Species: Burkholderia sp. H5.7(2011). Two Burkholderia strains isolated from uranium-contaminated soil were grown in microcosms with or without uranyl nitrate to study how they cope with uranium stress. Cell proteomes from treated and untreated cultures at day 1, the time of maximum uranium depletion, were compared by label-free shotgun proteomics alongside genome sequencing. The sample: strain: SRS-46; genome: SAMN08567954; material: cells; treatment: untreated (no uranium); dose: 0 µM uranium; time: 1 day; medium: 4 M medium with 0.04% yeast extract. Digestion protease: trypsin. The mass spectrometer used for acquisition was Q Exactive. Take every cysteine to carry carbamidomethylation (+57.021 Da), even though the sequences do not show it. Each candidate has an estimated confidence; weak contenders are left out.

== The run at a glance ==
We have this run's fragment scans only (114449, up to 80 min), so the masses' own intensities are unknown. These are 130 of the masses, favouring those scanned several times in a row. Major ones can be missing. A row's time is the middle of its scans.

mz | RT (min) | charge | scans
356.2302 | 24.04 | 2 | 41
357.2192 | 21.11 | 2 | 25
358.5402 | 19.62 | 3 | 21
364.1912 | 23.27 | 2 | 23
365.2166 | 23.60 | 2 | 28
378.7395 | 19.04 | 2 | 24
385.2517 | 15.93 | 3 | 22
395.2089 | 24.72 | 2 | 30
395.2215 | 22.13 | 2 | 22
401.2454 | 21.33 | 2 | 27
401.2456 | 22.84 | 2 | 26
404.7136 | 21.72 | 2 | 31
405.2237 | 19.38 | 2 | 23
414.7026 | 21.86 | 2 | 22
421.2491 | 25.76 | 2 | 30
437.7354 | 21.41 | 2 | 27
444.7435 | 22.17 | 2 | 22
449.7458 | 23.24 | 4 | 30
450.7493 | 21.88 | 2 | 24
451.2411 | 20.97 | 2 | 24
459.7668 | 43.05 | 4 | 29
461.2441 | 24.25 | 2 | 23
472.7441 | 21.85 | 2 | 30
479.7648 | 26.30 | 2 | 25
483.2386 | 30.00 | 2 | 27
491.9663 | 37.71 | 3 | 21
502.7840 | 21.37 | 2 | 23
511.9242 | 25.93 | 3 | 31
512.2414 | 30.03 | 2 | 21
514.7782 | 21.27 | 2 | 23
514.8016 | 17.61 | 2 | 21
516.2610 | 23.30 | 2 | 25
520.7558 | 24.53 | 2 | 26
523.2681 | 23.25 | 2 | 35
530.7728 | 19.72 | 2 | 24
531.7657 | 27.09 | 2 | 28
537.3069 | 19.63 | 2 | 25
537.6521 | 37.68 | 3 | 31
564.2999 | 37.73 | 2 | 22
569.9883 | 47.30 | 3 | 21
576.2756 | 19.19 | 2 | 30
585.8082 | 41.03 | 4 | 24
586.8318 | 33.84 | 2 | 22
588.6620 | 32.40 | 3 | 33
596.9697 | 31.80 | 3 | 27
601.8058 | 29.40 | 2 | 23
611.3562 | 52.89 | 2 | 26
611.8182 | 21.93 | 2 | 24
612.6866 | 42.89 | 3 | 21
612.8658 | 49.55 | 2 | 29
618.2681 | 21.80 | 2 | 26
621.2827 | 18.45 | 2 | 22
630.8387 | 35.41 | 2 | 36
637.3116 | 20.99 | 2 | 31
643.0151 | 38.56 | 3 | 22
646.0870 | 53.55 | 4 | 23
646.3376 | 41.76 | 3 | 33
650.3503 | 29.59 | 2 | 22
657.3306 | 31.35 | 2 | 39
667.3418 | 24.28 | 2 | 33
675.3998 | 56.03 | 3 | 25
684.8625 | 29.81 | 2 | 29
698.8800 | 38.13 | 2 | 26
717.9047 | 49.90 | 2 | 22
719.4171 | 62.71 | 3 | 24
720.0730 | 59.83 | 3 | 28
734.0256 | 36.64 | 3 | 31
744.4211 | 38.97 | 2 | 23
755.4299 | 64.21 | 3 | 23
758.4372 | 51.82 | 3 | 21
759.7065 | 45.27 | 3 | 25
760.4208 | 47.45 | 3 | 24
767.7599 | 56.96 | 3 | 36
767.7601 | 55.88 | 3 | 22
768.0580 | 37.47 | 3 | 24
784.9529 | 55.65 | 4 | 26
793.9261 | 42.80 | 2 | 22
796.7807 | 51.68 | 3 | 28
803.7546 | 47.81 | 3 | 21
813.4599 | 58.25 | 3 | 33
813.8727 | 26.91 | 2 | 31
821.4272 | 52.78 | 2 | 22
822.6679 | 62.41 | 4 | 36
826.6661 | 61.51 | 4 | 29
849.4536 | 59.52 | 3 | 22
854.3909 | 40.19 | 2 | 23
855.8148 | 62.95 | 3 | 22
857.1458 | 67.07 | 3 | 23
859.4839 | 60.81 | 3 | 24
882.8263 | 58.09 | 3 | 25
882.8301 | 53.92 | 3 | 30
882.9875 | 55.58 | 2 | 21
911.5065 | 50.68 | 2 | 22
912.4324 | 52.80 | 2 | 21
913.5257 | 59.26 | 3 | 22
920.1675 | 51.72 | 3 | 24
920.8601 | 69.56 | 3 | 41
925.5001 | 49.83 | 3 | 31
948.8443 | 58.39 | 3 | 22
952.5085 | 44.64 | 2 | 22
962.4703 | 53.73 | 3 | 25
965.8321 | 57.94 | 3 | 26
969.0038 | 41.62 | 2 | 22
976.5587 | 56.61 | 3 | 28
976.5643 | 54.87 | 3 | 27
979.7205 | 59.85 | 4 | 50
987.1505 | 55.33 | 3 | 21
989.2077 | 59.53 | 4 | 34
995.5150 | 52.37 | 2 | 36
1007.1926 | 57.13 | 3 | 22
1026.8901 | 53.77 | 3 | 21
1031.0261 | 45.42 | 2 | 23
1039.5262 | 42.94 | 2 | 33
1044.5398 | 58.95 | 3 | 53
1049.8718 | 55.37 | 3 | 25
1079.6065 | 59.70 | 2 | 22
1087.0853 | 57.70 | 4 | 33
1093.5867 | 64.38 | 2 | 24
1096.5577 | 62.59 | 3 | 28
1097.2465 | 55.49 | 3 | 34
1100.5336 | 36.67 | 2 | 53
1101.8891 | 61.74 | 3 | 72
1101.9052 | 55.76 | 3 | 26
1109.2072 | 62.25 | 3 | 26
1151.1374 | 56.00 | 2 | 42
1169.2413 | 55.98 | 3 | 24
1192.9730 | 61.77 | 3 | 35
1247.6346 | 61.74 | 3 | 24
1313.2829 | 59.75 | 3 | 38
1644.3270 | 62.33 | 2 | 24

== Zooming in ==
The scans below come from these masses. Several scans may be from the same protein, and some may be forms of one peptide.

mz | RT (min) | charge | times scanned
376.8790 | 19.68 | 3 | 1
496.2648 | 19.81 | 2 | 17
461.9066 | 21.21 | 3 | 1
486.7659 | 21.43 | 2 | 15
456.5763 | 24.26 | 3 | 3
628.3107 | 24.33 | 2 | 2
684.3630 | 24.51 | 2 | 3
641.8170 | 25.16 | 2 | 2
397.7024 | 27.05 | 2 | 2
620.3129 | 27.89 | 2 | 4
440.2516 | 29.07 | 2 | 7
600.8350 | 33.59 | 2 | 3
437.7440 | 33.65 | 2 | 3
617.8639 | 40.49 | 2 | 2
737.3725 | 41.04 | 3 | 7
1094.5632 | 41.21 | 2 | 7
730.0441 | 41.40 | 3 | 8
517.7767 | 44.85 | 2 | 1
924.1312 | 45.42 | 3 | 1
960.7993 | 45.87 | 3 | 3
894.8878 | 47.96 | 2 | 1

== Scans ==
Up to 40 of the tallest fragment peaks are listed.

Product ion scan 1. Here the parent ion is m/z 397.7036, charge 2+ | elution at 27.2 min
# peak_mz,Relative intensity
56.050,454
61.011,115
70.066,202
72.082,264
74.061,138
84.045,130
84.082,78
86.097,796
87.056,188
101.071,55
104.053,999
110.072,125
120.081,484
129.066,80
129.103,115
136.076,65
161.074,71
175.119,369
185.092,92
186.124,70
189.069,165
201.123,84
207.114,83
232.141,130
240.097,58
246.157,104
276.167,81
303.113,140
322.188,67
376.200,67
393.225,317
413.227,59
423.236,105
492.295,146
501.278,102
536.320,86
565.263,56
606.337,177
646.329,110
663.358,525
Candidates:
1) MGNVFAR (confidence 0.99)
From: Zn-dependent hydrolase (WJ96_00280, A0AAW3MTV6, Burkholderia ubonensis)
Ion assignments: {"V immonium": 72.082, "N immonium": 87.056, "M immonium": 104.053, "F immonium": 120.081, "a2": 161.074, "y1": 175.119, "b2": 189.069, "y2": 246.157, "b3": 303.113, "y3-NH3": 376.200, "y3": 393.225, "y4": 492.295, "y5": 606.337, "y6-NH3": 646.329, "y6": 663.358}

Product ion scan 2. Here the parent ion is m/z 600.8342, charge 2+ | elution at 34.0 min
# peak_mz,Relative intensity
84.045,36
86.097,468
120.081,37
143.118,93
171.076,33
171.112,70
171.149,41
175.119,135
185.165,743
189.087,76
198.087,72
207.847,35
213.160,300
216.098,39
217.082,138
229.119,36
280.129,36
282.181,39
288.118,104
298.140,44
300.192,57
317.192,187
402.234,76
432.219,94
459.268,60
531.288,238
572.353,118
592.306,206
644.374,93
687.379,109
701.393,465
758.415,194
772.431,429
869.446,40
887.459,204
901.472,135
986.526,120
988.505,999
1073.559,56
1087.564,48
Candidates: unidentified

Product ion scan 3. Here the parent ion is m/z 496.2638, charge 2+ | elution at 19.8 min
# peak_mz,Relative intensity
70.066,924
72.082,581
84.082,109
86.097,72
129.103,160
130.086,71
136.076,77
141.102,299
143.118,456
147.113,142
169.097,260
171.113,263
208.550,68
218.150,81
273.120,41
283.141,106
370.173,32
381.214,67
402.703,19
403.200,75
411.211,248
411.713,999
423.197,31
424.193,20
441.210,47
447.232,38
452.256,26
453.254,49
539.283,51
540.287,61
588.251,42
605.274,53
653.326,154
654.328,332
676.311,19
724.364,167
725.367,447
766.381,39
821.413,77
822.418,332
Candidates:
1) (carb)-IAAPGSAYAK (confidence 0.70)
From: Peptidase (WL29_15405, A0A107YPJ8, Burkholderia ubonensis), if the peptide is right
Ion assignments: {"P immonium": 70.066, "K-NH3 immonium": 84.082, "L/I immonium": 86.097, "a1": 129.103, "y1-NH3": 130.086, "Y immonium": 136.076, "y1": 147.113, "y2": 218.150, "y3": 381.214, "y4": 452.256, "y5": 539.283}

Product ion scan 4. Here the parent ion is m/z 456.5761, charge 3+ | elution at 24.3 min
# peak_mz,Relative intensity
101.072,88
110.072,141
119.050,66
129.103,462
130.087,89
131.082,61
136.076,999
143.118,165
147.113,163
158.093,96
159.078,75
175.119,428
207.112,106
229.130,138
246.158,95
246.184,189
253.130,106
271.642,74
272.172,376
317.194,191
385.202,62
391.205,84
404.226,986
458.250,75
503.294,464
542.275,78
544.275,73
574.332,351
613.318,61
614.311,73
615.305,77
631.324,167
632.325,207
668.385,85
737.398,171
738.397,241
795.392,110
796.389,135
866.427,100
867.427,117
Candidates:
1) KAMQTAYAVSAAR (confidence 0.99)
From: Peptidase (WL29_15405, A0A107YPJ8, Burkholderia ubonensis)
Ion assignments: {"Q immonium": 101.072, "internal SA-CO": 131.082, "Y immonium": 136.076, "y1-NH3": 158.093, "internal SA": 159.078, "y1": 175.119, "y2-NH3": 229.130, "y2": 246.158, "b5-H2O++": 271.642, "y3": 317.194, "y4": 404.226, "y5": 503.294, "b5-H2O": 542.275, "y6": 574.332, "b6-H2O": 613.318, "b6": 631.324, "y7": 737.398}

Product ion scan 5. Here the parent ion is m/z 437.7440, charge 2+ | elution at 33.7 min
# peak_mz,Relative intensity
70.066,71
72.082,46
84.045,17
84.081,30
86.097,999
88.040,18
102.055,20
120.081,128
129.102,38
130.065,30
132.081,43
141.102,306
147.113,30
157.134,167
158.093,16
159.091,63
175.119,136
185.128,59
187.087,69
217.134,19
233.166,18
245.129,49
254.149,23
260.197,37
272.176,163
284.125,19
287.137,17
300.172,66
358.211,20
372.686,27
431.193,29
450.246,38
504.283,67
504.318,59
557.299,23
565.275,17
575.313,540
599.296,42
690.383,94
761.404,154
Candidates:
1) LWASLER (confidence 0.95)
From: Zn-dependent hydrolase (WJ96_00280, A0AAW3MTV6, Burkholderia ubonensis)
Ion assignments: {"E-H2O immonium": 84.045, "L/I immonium": 86.097, "E immonium": 102.055, "y1-NH3": 158.093, "W immonium": 159.091, "y1": 175.119, "a2": 272.176, "y2-NH3": 287.137, "b2": 300.172, "y6-NH3++": 372.686, "y4": 504.283, "y5-H2O": 557.299, "y5": 575.313, "y6": 761.404}

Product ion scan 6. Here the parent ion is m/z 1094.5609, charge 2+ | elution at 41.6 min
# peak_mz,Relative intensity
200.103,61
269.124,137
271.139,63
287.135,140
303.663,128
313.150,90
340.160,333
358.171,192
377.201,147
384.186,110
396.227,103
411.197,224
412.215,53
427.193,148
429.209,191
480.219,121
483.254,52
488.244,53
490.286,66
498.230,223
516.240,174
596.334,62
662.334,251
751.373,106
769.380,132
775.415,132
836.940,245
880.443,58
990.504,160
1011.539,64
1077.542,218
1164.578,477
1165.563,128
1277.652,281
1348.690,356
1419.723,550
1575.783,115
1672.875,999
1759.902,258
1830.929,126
Candidates:
1) SAAGAASPGVAALSSSQLGDITEK (confidence 0.99)
From: a variant or close relative of Peptidase (WL29_15405, A0A107YPJ8, Burkholderia ubonensis)
Ion assignments: {"internal AAG": 200.103, "b4-H2O": 269.124, "internal AAGA": 271.139, "b4": 287.135, "internal ASPG": 313.150, "b5-H2O": 340.160, "b5": 358.171, "y3": 377.201, "b6-H2O": 411.197, "b6": 429.209, "a7": 488.244, "y4": 490.286, "b7-H2O": 498.230, "b7": 516.240, "y6": 662.334, "b10-H2O": 751.373, "b10": 769.380, "y7": 775.415, "y17++": 836.940, "y18++": 880.443, "y9": 990.504, "y10": 1077.542, "y11": 1164.578, "y12": 1277.652, "y13": 1348.690, "y14": 1419.723, "y17": 1672.875, "y18": 1759.902, "y19": 1830.929}

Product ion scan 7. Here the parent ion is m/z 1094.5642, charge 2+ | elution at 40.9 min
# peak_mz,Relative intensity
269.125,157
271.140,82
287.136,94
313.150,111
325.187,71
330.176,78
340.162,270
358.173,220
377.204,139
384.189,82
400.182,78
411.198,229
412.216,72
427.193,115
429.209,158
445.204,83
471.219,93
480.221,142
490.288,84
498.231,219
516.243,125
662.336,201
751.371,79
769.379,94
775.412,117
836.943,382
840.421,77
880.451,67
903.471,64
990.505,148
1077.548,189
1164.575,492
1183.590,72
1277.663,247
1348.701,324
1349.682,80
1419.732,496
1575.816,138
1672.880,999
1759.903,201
The same precursor as scan 6. Shared peaks include scan 6's y11, y12, y13, y14, y17, y17++, y18 and y18++.
Candidates:
1) SAAGAASPGVAALSSSQLGDITEK (confidence 0.99)
From: a variant or close relative of Peptidase (WL29_15405, A0A107YPJ8, Burkholderia ubonensis)
Ion assignments: {"b4-H2O": 269.125, "internal AAGA": 271.140, "b4": 287.136, "internal ASPG": 313.150, "internal PGVA": 325.187, "a5": 330.176, "b5-H2O": 340.162, "b5": 358.173, "y3": 377.204, "b6-H2O": 411.198, "b6": 429.209, "y4": 490.288, "b7-H2O": 498.231, "b7": 516.243, "y6": 662.336, "b10-H2O": 751.371, "b10": 769.379, "y7": 775.412, "y17++": 836.943, "b11": 840.421, "y18++": 880.451, "y8": 903.471, "y9": 990.505, "y10": 1077.548, "y11": 1164.575, "y12": 1277.663, "y13": 1348.701, "y14": 1419.732, "y16": 1575.816, "y17": 1672.880, "y18": 1759.903}

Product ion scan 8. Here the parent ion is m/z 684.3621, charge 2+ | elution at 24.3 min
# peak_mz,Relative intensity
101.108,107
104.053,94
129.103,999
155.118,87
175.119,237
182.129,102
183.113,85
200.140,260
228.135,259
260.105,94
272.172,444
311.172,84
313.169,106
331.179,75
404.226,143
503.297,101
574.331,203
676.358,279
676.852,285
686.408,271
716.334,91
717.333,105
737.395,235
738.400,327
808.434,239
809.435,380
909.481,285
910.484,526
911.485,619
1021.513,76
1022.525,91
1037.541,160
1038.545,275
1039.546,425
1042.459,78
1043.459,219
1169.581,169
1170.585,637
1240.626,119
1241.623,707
The same neutral mass as scan 4, at another charge and at about the same time. Shared peaks include scan 4's y1, y4, y5, y6 and y7.
Candidates:
1) KAMQTAYAVSAAR (confidence 0.99)
From: Peptidase (WL29_15405, A0A107YPJ8, Burkholderia ubonensis)
Ion assignments: {"a1": 101.108, "M immonium": 104.053, "y1": 175.119, "b2-H2O": 182.129, "b2-NH3": 183.113, "b2": 200.140, "b3-H2O": 313.169, "b3": 331.179, "y4": 404.226, "y5": 503.297, "y6": 574.331, "y7": 737.395, "y8": 808.434, "y9": 909.481, "y10": 1037.541}

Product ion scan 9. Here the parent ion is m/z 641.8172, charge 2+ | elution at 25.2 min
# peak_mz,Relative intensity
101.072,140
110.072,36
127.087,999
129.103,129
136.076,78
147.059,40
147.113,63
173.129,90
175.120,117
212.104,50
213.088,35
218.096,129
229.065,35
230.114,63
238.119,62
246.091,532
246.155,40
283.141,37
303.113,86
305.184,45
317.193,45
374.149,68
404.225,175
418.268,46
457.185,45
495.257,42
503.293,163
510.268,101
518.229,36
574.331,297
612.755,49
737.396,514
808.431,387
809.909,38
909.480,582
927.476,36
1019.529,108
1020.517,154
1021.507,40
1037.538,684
Candidates:
1) (carb)-AMQTAYAVSAAR (confidence 0.40)
From: Peptidase (WL29_15405, A0A107YPJ8, Burkholderia ubonensis), if the peptide is right
Ion assignments: {"Q immonium": 101.072, "Y immonium": 136.076, "y1": 175.120, "internal QT-H2O": 212.104, "a2": 218.096, "internal QT": 230.114, "b2": 246.091, "y2": 246.155, "y3": 317.193, "b3": 374.149, "y4": 404.225, "b4-H2O": 457.185, "y5": 503.293, "y10-H2O++": 510.268, "y6": 574.331, "y7": 737.396, "y8": 808.431, "y9": 909.480, "y10-H2O": 1019.529, "y10-NH3": 1020.517, "y10": 1037.538}

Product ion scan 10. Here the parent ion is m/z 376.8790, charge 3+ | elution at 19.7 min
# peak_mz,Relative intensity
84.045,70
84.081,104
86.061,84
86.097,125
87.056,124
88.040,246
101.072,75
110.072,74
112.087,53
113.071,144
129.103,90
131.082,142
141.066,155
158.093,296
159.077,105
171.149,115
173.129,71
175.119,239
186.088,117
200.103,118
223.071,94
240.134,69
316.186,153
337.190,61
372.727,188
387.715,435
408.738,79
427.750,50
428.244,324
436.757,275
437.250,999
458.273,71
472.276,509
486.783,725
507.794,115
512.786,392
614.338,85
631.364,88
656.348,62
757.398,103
Candidates:
1) NAAQLSAAARR (confidence 0.99)
From: Uncharacterized protein (WT26_13335, A0A1B4PSN1, Burkholderia cepacia)
Ion assignments: {"Q-NH3 immonium": 84.045, "L/I immonium": 86.097, "a1": 87.056, "Q immonium": 101.072, "R-NH3 immonium": 112.087, "a2": 158.093, "y1": 175.119, "b2": 186.088, "y6++": 316.186, "y7++": 372.727, "y8-H2O++": 427.750, "y8-NH3++": 428.244, "y8++": 436.757, "y9++": 472.276, "y10++": 507.794, "y6-NH3": 614.338, "y6": 631.364}

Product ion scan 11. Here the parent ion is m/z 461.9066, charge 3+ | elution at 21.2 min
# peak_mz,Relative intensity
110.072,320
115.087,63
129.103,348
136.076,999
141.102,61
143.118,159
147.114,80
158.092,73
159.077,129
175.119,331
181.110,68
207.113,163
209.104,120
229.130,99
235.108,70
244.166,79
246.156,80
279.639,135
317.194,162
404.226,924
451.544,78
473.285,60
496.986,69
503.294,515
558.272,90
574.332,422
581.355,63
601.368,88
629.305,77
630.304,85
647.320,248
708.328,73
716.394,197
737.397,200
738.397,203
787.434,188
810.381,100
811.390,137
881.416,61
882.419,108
Against scan 8, the neutral mass is about 15.99 Da heavier. Shared peaks include that scan's y1, y4, y5, y6 and y7.
Candidates:
1) KAM(ox)QTAYAVSAAR (confidence 0.99)
From: Peptidase (WL29_15405, A0A107YPJ8, Burkholderia ubonensis)
Ion assignments: {"Y immonium": 136.076, "y1-NH3": 158.092, "internal SA": 159.077, "y1": 175.119, "internal AY-CO": 207.113, "y2-NH3": 229.130, "internal AY": 235.108, "y2": 246.156, "b5-H2O++": 279.639, "y3": 317.194, "y4": 404.226, "y5": 503.294, "b5-H2O": 558.272, "y6": 574.332, "b6-H2O": 629.305, "b6": 647.320, "y7": 737.397, "b7": 810.381, "b8": 881.416}

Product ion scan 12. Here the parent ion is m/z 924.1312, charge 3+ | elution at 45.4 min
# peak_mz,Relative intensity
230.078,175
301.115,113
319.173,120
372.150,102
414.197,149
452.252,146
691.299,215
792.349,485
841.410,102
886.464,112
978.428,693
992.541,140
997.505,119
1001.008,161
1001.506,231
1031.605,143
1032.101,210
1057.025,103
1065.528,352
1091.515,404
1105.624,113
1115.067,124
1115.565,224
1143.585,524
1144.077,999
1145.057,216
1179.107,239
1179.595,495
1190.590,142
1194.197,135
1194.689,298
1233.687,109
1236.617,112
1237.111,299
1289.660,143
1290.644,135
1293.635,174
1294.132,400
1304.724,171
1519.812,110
Candidates:
1) ALNDAGVETERPIDVVIWTNEEGSR (confidence 0.99)
From: Zn-dependent hydrolase (WJ96_00280, A0AAW3MTV6, Burkholderia ubonensis)
Ion assignments: {"internal ND": 230.078, "internal NDA": 301.115, "y3": 319.173, "b4": 414.197, "y6": 691.299, "y7": 792.349, "y8": 978.428, "y17++": 1001.008, "y17++ isotope": 1001.506, "y18-NH3++": 1057.025, "y18++": 1065.528, "y9": 1091.515, "y19++": 1115.067, "y19++ isotope": 1115.565, "y20++": 1143.585, "y20++ isotope": 1144.077, "y21++": 1179.107, "y10": 1190.590, "y22++": 1236.617, "y22++ isotope": 1237.111, "y11": 1289.660, "y23++": 1293.635, "y23++ isotope": 1294.132}

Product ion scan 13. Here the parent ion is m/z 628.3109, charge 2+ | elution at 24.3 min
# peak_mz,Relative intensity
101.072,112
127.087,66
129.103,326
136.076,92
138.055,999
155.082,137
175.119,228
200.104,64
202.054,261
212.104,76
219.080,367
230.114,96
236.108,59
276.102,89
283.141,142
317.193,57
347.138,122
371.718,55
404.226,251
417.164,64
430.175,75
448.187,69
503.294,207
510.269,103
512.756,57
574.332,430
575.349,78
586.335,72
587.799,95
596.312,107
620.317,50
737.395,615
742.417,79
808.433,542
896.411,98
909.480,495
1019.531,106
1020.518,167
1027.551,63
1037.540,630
Relative to scan 11, this peptide measures about 128.09 Da lighter. Recurring here: that scan's y1, y3, y4, y5, y6 and y7.
Candidates:
1) AM(ox)QTAYAVSAAR (confidence 0.99)
From: Peptidase (WL29_15405, A0A107YPJ8, Burkholderia ubonensis)
Ion assignments: {"Q immonium": 101.072, "Y immonium": 136.076, "b2-CH4SO": 155.082, "y1": 175.119, "internal QT-H2O": 212.104, "b2": 219.080, "internal QT": 230.114, "internal M(ox)Q": 276.102, "b3-CH4SO": 283.141, "y3": 317.193, "b3": 347.138, "y4": 404.226, "b4-H2O": 430.175, "b4": 448.187, "y5": 503.294, "y10-H2O++": 510.269, "y6": 574.332, "prec-CH4SO++": 596.312, "y7": 737.395, "y8": 808.433, "y9": 909.480, "y10-H2O": 1019.531, "y10-NH3": 1020.518, "y10": 1037.540}

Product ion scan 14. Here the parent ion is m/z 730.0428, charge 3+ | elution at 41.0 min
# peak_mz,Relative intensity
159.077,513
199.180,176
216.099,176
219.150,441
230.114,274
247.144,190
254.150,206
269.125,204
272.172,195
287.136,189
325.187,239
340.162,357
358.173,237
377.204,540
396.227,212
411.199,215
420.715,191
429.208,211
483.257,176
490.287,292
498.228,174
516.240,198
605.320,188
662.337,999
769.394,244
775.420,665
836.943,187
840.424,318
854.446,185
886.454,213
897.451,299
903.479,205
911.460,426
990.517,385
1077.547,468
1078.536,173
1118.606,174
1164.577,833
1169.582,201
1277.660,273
Same neutral mass as scan 6, in a different charge state. The peaks in common include scan 6's y4, y6, y7, y9, y10, y11, y12 and y17++.
Candidates:
1) SAAGAASPGVAALSSSQLGDITEK (confidence 0.99)
From: a variant or close relative of Peptidase (WL29_15405, A0A107YPJ8, Burkholderia ubonensis)
Ion assignments: {"b2": 159.077, "internal SQ": 216.099, "b3": 230.114, "internal PGV": 254.150, "b4-H2O": 269.125, "b4": 287.136, "internal PGVA": 325.187, "b5-H2O": 340.162, "b5": 358.173, "y3": 377.204, "internal PGVAA": 396.227, "b6-H2O": 411.199, "b6": 429.208, "y4": 490.287, "b7-H2O": 498.228, "b7": 516.240, "y5": 605.320, "y6": 662.337, "y7": 775.420, "y17++": 836.943, "b11": 840.424, "y8-NH3": 886.454, "y8": 903.479, "b12": 911.460, "y9": 990.517, "y10": 1077.547, "y11": 1164.577, "y12": 1277.660}

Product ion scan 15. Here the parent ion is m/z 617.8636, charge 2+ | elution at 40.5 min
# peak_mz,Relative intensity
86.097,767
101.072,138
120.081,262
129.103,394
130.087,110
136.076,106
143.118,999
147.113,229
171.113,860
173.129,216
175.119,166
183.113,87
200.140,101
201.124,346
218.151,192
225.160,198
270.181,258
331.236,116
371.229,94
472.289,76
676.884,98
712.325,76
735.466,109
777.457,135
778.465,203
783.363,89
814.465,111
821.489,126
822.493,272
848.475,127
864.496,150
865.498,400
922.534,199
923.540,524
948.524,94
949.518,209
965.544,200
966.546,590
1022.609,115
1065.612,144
Candidates:
1) GLVTSFQK(carb)LAK (confidence 0.90)
From: Peptidase (WL29_15405, A0A107YPJ8, Burkholderia ubonensis)
Ion assignments: {"L/I immonium": 86.097, "Q immonium": 101.072, "F immonium": 120.081, "y1-H2O": 129.103, "y1-NH3": 130.087, "a2": 143.118, "y1": 147.113, "b2": 171.113, "y2-H2O": 200.140, "y2-NH3": 201.124, "y2": 218.151, "b3": 270.181, "y3": 331.236, "b4": 371.229, "y6": 777.457, "y7": 864.496, "y8-NH3": 948.524, "y8": 965.544}

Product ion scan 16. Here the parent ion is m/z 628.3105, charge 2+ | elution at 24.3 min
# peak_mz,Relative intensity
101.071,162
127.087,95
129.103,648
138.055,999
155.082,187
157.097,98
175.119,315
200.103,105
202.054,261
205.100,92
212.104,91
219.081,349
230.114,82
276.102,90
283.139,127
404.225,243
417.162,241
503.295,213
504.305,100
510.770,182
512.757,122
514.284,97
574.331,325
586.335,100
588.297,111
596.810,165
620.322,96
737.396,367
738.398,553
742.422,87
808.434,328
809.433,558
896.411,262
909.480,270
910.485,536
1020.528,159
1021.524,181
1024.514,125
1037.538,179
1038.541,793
The same precursor as scan 13 and at about the same time. Shared peaks include that scan's y1, y4, y5, y6, y7, y8, y9 and y10.
Candidates:
1) AM(ox)QTAYAVSAAR (confidence 0.99)
From: Peptidase (WL29_15405, A0A107YPJ8, Burkholderia ubonensis)
Ion assignments: {"Q immonium": 101.071, "b2-CH4SO": 155.082, "y1": 175.119, "internal SAA-H2O": 212.104, "b2": 219.081, "internal SAA": 230.114, "b3-CH4SO": 283.139, "y4": 404.225, "y5": 503.295, "y6": 574.331, "y7": 737.396, "y8": 808.434, "y9": 909.480, "y10": 1037.538}

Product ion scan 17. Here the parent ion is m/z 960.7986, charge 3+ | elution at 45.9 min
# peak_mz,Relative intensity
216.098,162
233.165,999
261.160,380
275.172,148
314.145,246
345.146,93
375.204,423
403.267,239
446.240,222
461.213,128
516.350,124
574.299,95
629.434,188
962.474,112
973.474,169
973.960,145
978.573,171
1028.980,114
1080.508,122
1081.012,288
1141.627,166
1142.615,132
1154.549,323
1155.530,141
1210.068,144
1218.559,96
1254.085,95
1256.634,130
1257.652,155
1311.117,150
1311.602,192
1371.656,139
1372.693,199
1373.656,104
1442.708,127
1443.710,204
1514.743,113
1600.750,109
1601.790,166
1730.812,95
Candidates:
1) FINAQFSQSQESAADDYSFDLLKQK (confidence 0.99)
From: Peptidase (WL29_15405, A0A107YPJ8, Burkholderia ubonensis)
Ion assignments: {"internal SQ": 216.098, "a2": 233.165, "b2": 261.160, "y2": 275.172, "internal NAQ": 314.145, "b3": 375.204, "y3": 403.267, "b4": 446.240, "internal NAQF": 461.213, "y4": 516.350, "b5": 574.299, "y5": 629.434, "y19++": 1080.508, "y19++ isotope": 1081.012, "y9": 1141.627, "y12": 1442.708, "y12 isotope": 1443.710}

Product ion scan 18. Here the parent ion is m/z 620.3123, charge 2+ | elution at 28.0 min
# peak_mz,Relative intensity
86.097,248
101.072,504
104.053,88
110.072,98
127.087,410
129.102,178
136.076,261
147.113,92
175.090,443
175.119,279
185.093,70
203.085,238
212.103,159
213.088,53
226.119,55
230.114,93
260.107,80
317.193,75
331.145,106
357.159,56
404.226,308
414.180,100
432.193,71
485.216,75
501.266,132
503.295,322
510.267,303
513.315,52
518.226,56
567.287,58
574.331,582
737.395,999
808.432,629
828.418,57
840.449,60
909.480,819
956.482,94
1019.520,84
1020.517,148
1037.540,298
Against scan 16, this peptide measures about 16.00 Da lighter. The peaks in common include that scan's y1, y4, y5, y6, y7, y8, y9 and y10. Moved by the same mass: that scan's b2 to 203.085.
Candidates:
1) AMQTAYAVSAAR (confidence 0.99)
From: Peptidase (WL29_15405, A0A107YPJ8, Burkholderia ubonensis)
Ion assignments: {"Q immonium": 101.072, "M immonium": 104.053, "Y immonium": 136.076, "a2": 175.090, "y1": 175.119, "b2": 203.085, "internal QT-H2O": 212.103, "internal QT": 230.114, "internal MQ": 260.107, "y3": 317.193, "b3": 331.145, "y4": 404.226, "b4-H2O": 414.180, "b4": 432.193, "b5-H2O": 485.216, "y5": 503.295, "y10-H2O++": 510.267, "y6": 574.331, "y7": 737.395, "y8": 808.432, "y9": 909.480, "y10-H2O": 1019.520, "y10-NH3": 1020.517, "y10": 1037.540}

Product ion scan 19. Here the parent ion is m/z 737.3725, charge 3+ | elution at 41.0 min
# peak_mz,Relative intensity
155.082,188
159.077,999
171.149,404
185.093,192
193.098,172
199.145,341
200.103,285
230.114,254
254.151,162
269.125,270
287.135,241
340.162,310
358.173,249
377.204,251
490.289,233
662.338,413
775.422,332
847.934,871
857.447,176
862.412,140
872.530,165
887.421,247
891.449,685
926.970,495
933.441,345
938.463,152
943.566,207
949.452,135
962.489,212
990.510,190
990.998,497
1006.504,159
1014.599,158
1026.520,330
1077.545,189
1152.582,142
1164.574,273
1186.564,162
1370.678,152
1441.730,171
Candidates: no peptide assigned

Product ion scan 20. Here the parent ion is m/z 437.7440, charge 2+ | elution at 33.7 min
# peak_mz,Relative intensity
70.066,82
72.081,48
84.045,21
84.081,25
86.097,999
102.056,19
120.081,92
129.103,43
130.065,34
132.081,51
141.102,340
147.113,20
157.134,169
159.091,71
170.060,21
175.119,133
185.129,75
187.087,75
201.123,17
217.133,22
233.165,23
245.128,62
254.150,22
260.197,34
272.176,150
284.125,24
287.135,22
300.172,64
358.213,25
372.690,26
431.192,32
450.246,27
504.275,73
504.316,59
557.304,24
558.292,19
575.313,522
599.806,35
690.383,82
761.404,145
The same precursor as scan 5 and at about the same time. Shared peaks include scan 5's b2, y1, y4, y5 and y6.
Candidates:
1) LWASLER (confidence 0.95)
From: Zn-dependent hydrolase (WJ96_00280, A0AAW3MTV6, Burkholderia ubonensis)
Ion assignments: {"E-H2O immonium": 84.045, "L/I immonium": 86.097, "E immonium": 102.056, "W immonium": 159.091, "y1": 175.119, "internal SL": 201.123, "a2": 272.176, "y2-NH3": 287.135, "b2": 300.172, "y6-NH3++": 372.690, "y4": 504.275, "y5-H2O": 557.304, "y5-NH3": 558.292, "y5": 575.313, "y6": 761.404}

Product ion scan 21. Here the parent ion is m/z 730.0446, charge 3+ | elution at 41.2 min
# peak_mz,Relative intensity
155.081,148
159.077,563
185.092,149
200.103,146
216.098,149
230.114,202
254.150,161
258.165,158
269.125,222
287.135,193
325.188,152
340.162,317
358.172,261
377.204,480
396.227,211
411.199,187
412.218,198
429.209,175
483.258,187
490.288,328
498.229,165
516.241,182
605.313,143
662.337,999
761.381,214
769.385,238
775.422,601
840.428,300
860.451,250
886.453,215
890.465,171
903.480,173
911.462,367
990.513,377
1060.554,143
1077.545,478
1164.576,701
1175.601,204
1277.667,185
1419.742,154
The same neutral mass as scan 7, at another charge and at about the same time. Recurring here: scan 7's y6, y7, y8, y9, y10, y11, y12 and y14.
Candidates:
1) SAAGAASPGVAALSSSQLGDITEK (confidence 0.99)
From: a variant or close relative of Peptidase (WL29_15405, A0A107YPJ8, Burkholderia ubonensis)
Ion assignments: {"internal PG": 155.081, "b2": 159.077, "internal SP": 185.092, "internal AAG": 200.103, "internal SQ": 216.098, "b3": 230.114, "internal PGV": 254.150, "b4-H2O": 269.125, "b4": 287.135, "internal PGVA": 325.188, "b5-H2O": 340.162, "b5": 358.172, "y3": 377.204, "internal PGVAA": 396.227, "b6-H2O": 411.199, "b6": 429.209, "y4": 490.288, "b7-H2O": 498.229, "b7": 516.241, "y5": 605.313, "y6": 662.337, "b10": 769.385, "y7": 775.422, "b11": 840.428, "y8-NH3": 886.453, "y8": 903.480, "b12": 911.462, "y9": 990.513, "y10": 1077.545, "y11": 1164.576, "y12": 1277.667, "y14": 1419.742}

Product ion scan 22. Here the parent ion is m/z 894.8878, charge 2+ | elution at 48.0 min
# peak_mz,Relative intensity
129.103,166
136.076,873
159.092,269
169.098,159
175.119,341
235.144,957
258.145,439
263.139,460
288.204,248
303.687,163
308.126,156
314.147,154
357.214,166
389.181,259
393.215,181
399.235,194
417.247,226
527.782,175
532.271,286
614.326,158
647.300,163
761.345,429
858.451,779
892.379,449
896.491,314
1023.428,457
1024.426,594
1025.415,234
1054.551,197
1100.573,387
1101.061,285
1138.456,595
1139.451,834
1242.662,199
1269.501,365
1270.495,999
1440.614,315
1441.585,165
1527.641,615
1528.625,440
Candidates:
1) VYSGLMDMMNDDELR (confidence 0.99)
From: Peptidase (WL29_15405, A0A107YPJ8, Burkholderia ubonensis)
Ion assignments: {"Y immonium": 136.076, "y1": 175.119, "a2": 235.144, "internal SGL": 258.145, "b2": 263.139, "y2": 288.204, "internal YSG": 308.126, "b4-H2O": 389.181, "y3-H2O": 399.235, "y3": 417.247, "y4": 532.271, "y5": 647.300, "y6": 761.345, "y7": 892.379, "y8": 1023.428, "y9": 1138.456, "y9 isotope": 1139.451, "y10": 1269.501}

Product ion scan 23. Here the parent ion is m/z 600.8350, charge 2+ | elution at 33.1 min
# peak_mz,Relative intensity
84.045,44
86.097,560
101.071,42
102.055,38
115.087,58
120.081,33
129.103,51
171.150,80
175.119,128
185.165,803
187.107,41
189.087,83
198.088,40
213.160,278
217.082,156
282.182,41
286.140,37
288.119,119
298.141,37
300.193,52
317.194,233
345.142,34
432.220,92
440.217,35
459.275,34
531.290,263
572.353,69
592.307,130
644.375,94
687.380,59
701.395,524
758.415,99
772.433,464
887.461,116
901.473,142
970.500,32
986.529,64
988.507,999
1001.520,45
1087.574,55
Candidates: not identified

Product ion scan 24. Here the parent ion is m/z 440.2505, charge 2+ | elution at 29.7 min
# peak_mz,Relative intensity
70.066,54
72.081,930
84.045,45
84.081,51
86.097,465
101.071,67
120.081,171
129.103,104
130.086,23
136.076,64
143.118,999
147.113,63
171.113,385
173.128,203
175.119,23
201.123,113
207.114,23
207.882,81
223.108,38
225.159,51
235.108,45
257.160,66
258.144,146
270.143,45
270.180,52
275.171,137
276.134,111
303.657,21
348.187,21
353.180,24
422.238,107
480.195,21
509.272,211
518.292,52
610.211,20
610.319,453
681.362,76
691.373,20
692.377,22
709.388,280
Relative to scan 15, this peptide measures about 355.23 Da lighter. The peaks in common include scan 15's b2, b3 and y1. Shifted by that mass: scan 15's y6 to 422.238 (y3 here), y7 to 509.272 (y4 here), y8 to 610.319 (y5 here).
Candidates:
1) GLVTSFQK (confidence 0.99)
From: Peptidase (WL29_15405, A0A107YPJ8, Burkholderia ubonensis)
Ion assignments: {"V immonium": 72.081, "Q-NH3 immonium": 84.045, "K-NH3 immonium": 84.081, "L/I immonium": 86.097, "Q immonium": 101.071, "F immonium": 120.081, "y1-H2O": 129.103, "y1-NH3": 130.086, "a2": 143.118, "y1": 147.113, "b2": 171.113, "internal VT-CO": 173.128, "internal VT": 201.123, "internal SF-CO": 207.114, "internal SF": 235.108, "y2-H2O": 257.160, "y2-NH3": 258.144, "b3": 270.180, "y2": 275.171, "internal FQ": 276.134, "y3": 422.238, "y4": 509.272, "y5": 610.319, "y6-H2O": 691.373, "y6": 709.388}

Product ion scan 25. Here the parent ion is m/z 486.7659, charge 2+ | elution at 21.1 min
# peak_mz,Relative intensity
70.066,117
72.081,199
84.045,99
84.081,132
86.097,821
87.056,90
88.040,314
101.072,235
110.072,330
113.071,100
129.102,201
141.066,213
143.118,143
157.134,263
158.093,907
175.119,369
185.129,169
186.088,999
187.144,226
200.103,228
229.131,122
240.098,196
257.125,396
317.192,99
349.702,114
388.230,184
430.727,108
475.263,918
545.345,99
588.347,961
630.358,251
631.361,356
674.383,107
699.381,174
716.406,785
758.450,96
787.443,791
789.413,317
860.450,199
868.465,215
Relative to scan 10, this peptide measures about 156.10 Da lighter. Recurring here: that scan's b2 and y1. Shifted by that mass: scan 10's y6 to 475.263 (y5 here).
Candidates:
1) NAAQLSAAAR (confidence 0.99)
From: Uncharacterized protein (WT26_13335, A0A1B4PSN1, Burkholderia cepacia)
Ion assignments: {"Q-NH3 immonium": 84.045, "L/I immonium": 86.097, "a1": 87.056, "Q immonium": 101.072, "a2": 158.093, "y1": 175.119, "b2": 186.088, "internal AQ": 200.103, "a3": 229.131, "b3-NH3": 240.098, "b3": 257.125, "y3": 317.192, "y7-H2O++": 349.702, "y4": 388.230, "y5": 475.263, "y6": 588.347, "y7-NH3": 699.381, "y7": 716.406, "y8": 787.443}

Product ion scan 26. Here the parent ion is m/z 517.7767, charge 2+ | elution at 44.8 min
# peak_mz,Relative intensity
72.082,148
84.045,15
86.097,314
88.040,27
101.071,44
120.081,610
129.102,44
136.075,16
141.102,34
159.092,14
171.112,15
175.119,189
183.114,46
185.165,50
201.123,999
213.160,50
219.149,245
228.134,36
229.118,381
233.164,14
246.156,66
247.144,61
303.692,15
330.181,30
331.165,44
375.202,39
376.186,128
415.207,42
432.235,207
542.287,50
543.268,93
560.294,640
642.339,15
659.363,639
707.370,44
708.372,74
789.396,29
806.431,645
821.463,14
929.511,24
Candidates:
1) DLFVQWAR (confidence 0.99)
From: Zn-dependent hydrolase (WJ96_00280, A0AAW3MTV6, Burkholderia ubonensis)
Ion assignments: {"V immonium": 72.082, "Q-NH3 immonium": 84.045, "L/I immonium": 86.097, "a1": 88.040, "Q immonium": 101.071, "F immonium": 120.081, "W immonium": 159.092, "y1": 175.119, "a2": 201.123, "internal FV-CO": 219.149, "internal VQ": 228.134, "b2": 229.118, "y2": 246.156, "internal FV": 247.144, "y5++": 330.181, "internal FVQ": 375.202, "b3": 376.186, "y3-NH3": 415.207, "y3": 432.235, "y4-H2O": 542.287, "y4-NH3": 543.268, "y4": 560.294, "y5-NH3": 642.339, "y5": 659.363, "b6": 789.396, "y6": 806.431}

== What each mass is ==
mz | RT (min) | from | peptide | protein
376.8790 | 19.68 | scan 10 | NAAQLSAAARR | Uncharacterized protein (A0A1B4PSN1)
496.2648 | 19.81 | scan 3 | (carb)-IAAPGSAYAK (uncertain) | Peptidase (A0A107YPJ8), if the peptide is right
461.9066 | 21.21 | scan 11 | KAM(ox)QTAYAVSAAR | Peptidase (A0A107YPJ8)
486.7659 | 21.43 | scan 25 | NAAQLSAAAR | Uncharacterized protein (A0A1B4PSN1)
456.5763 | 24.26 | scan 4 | KAMQTAYAVSAAR | Peptidase (A0A107YPJ8)
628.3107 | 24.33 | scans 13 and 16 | AM(ox)QTAYAVSAAR | Peptidase (A0A107YPJ8)
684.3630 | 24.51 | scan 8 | KAMQTAYAVSAAR | Peptidase (A0A107YPJ8)
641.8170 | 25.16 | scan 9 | (carb)-AMQTAYAVSAAR (only a guess) | Peptidase (A0A107YPJ8), if the peptide is right
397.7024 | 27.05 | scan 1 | MGNVFAR | Zn-dependent hydrolase (A0AAW3MTV6)
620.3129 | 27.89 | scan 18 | AMQTAYAVSAAR | Peptidase (A0A107YPJ8)
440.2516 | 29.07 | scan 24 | GLVTSFQK | Peptidase (A0A107YPJ8)
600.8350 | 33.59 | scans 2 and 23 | unassigned | -
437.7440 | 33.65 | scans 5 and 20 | LWASLER | Zn-dependent hydrolase (A0AAW3MTV6)
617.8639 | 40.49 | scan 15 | GLVTSFQK(carb)LAK | Peptidase (A0A107YPJ8)
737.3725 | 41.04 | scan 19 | unassigned | -
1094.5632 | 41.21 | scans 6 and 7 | SAAGAASPGVAALSSSQLGDITEK | a variant or close relative of Peptidase (A0A107YPJ8)
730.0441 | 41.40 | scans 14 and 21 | SAAGAASPGVAALSSSQLGDITEK | a variant or close relative of Peptidase (A0A107YPJ8)
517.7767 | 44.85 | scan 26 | DLFVQWAR | Zn-dependent hydrolase (A0AAW3MTV6)
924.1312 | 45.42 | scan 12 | ALNDAGVETERPIDVVIWTNEEGSR | Zn-dependent hydrolase (A0AAW3MTV6)
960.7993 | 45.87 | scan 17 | FINAQFSQSQESAADDYSFDLLKQK | Peptidase (A0A107YPJ8)
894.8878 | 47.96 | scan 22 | VYSGLMDMMNDDELR | Peptidase (A0A107YPJ8)

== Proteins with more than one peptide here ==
- Scans 1, 5, 12, 20 and 26: 4 peptides of Zn-dependent hydrolase (WJ96_00280, A0AAW3MTV6, Burkholderia ubonensis). These scans cover residues 17-23, 49-56, 67-73 and 114-138 of its 419 residues.
- Scans 4, 6, 7, 8, 11, 13, 14, 15, 16, 17, 18, 21, 22 and 24: 7 peptides of Peptidase (WL29_15405, A0A107YPJ8, Burkholderia ubonensis) or of its close relatives. Scans 3 and 9 may belong here too.
- Scans 10 and 25: 2 peptides of Uncharacterized protein (WT26_13335, A0A1B4PSN1, Burkholderia cepacia). These scans cover residues 250-260 of its 374 residues.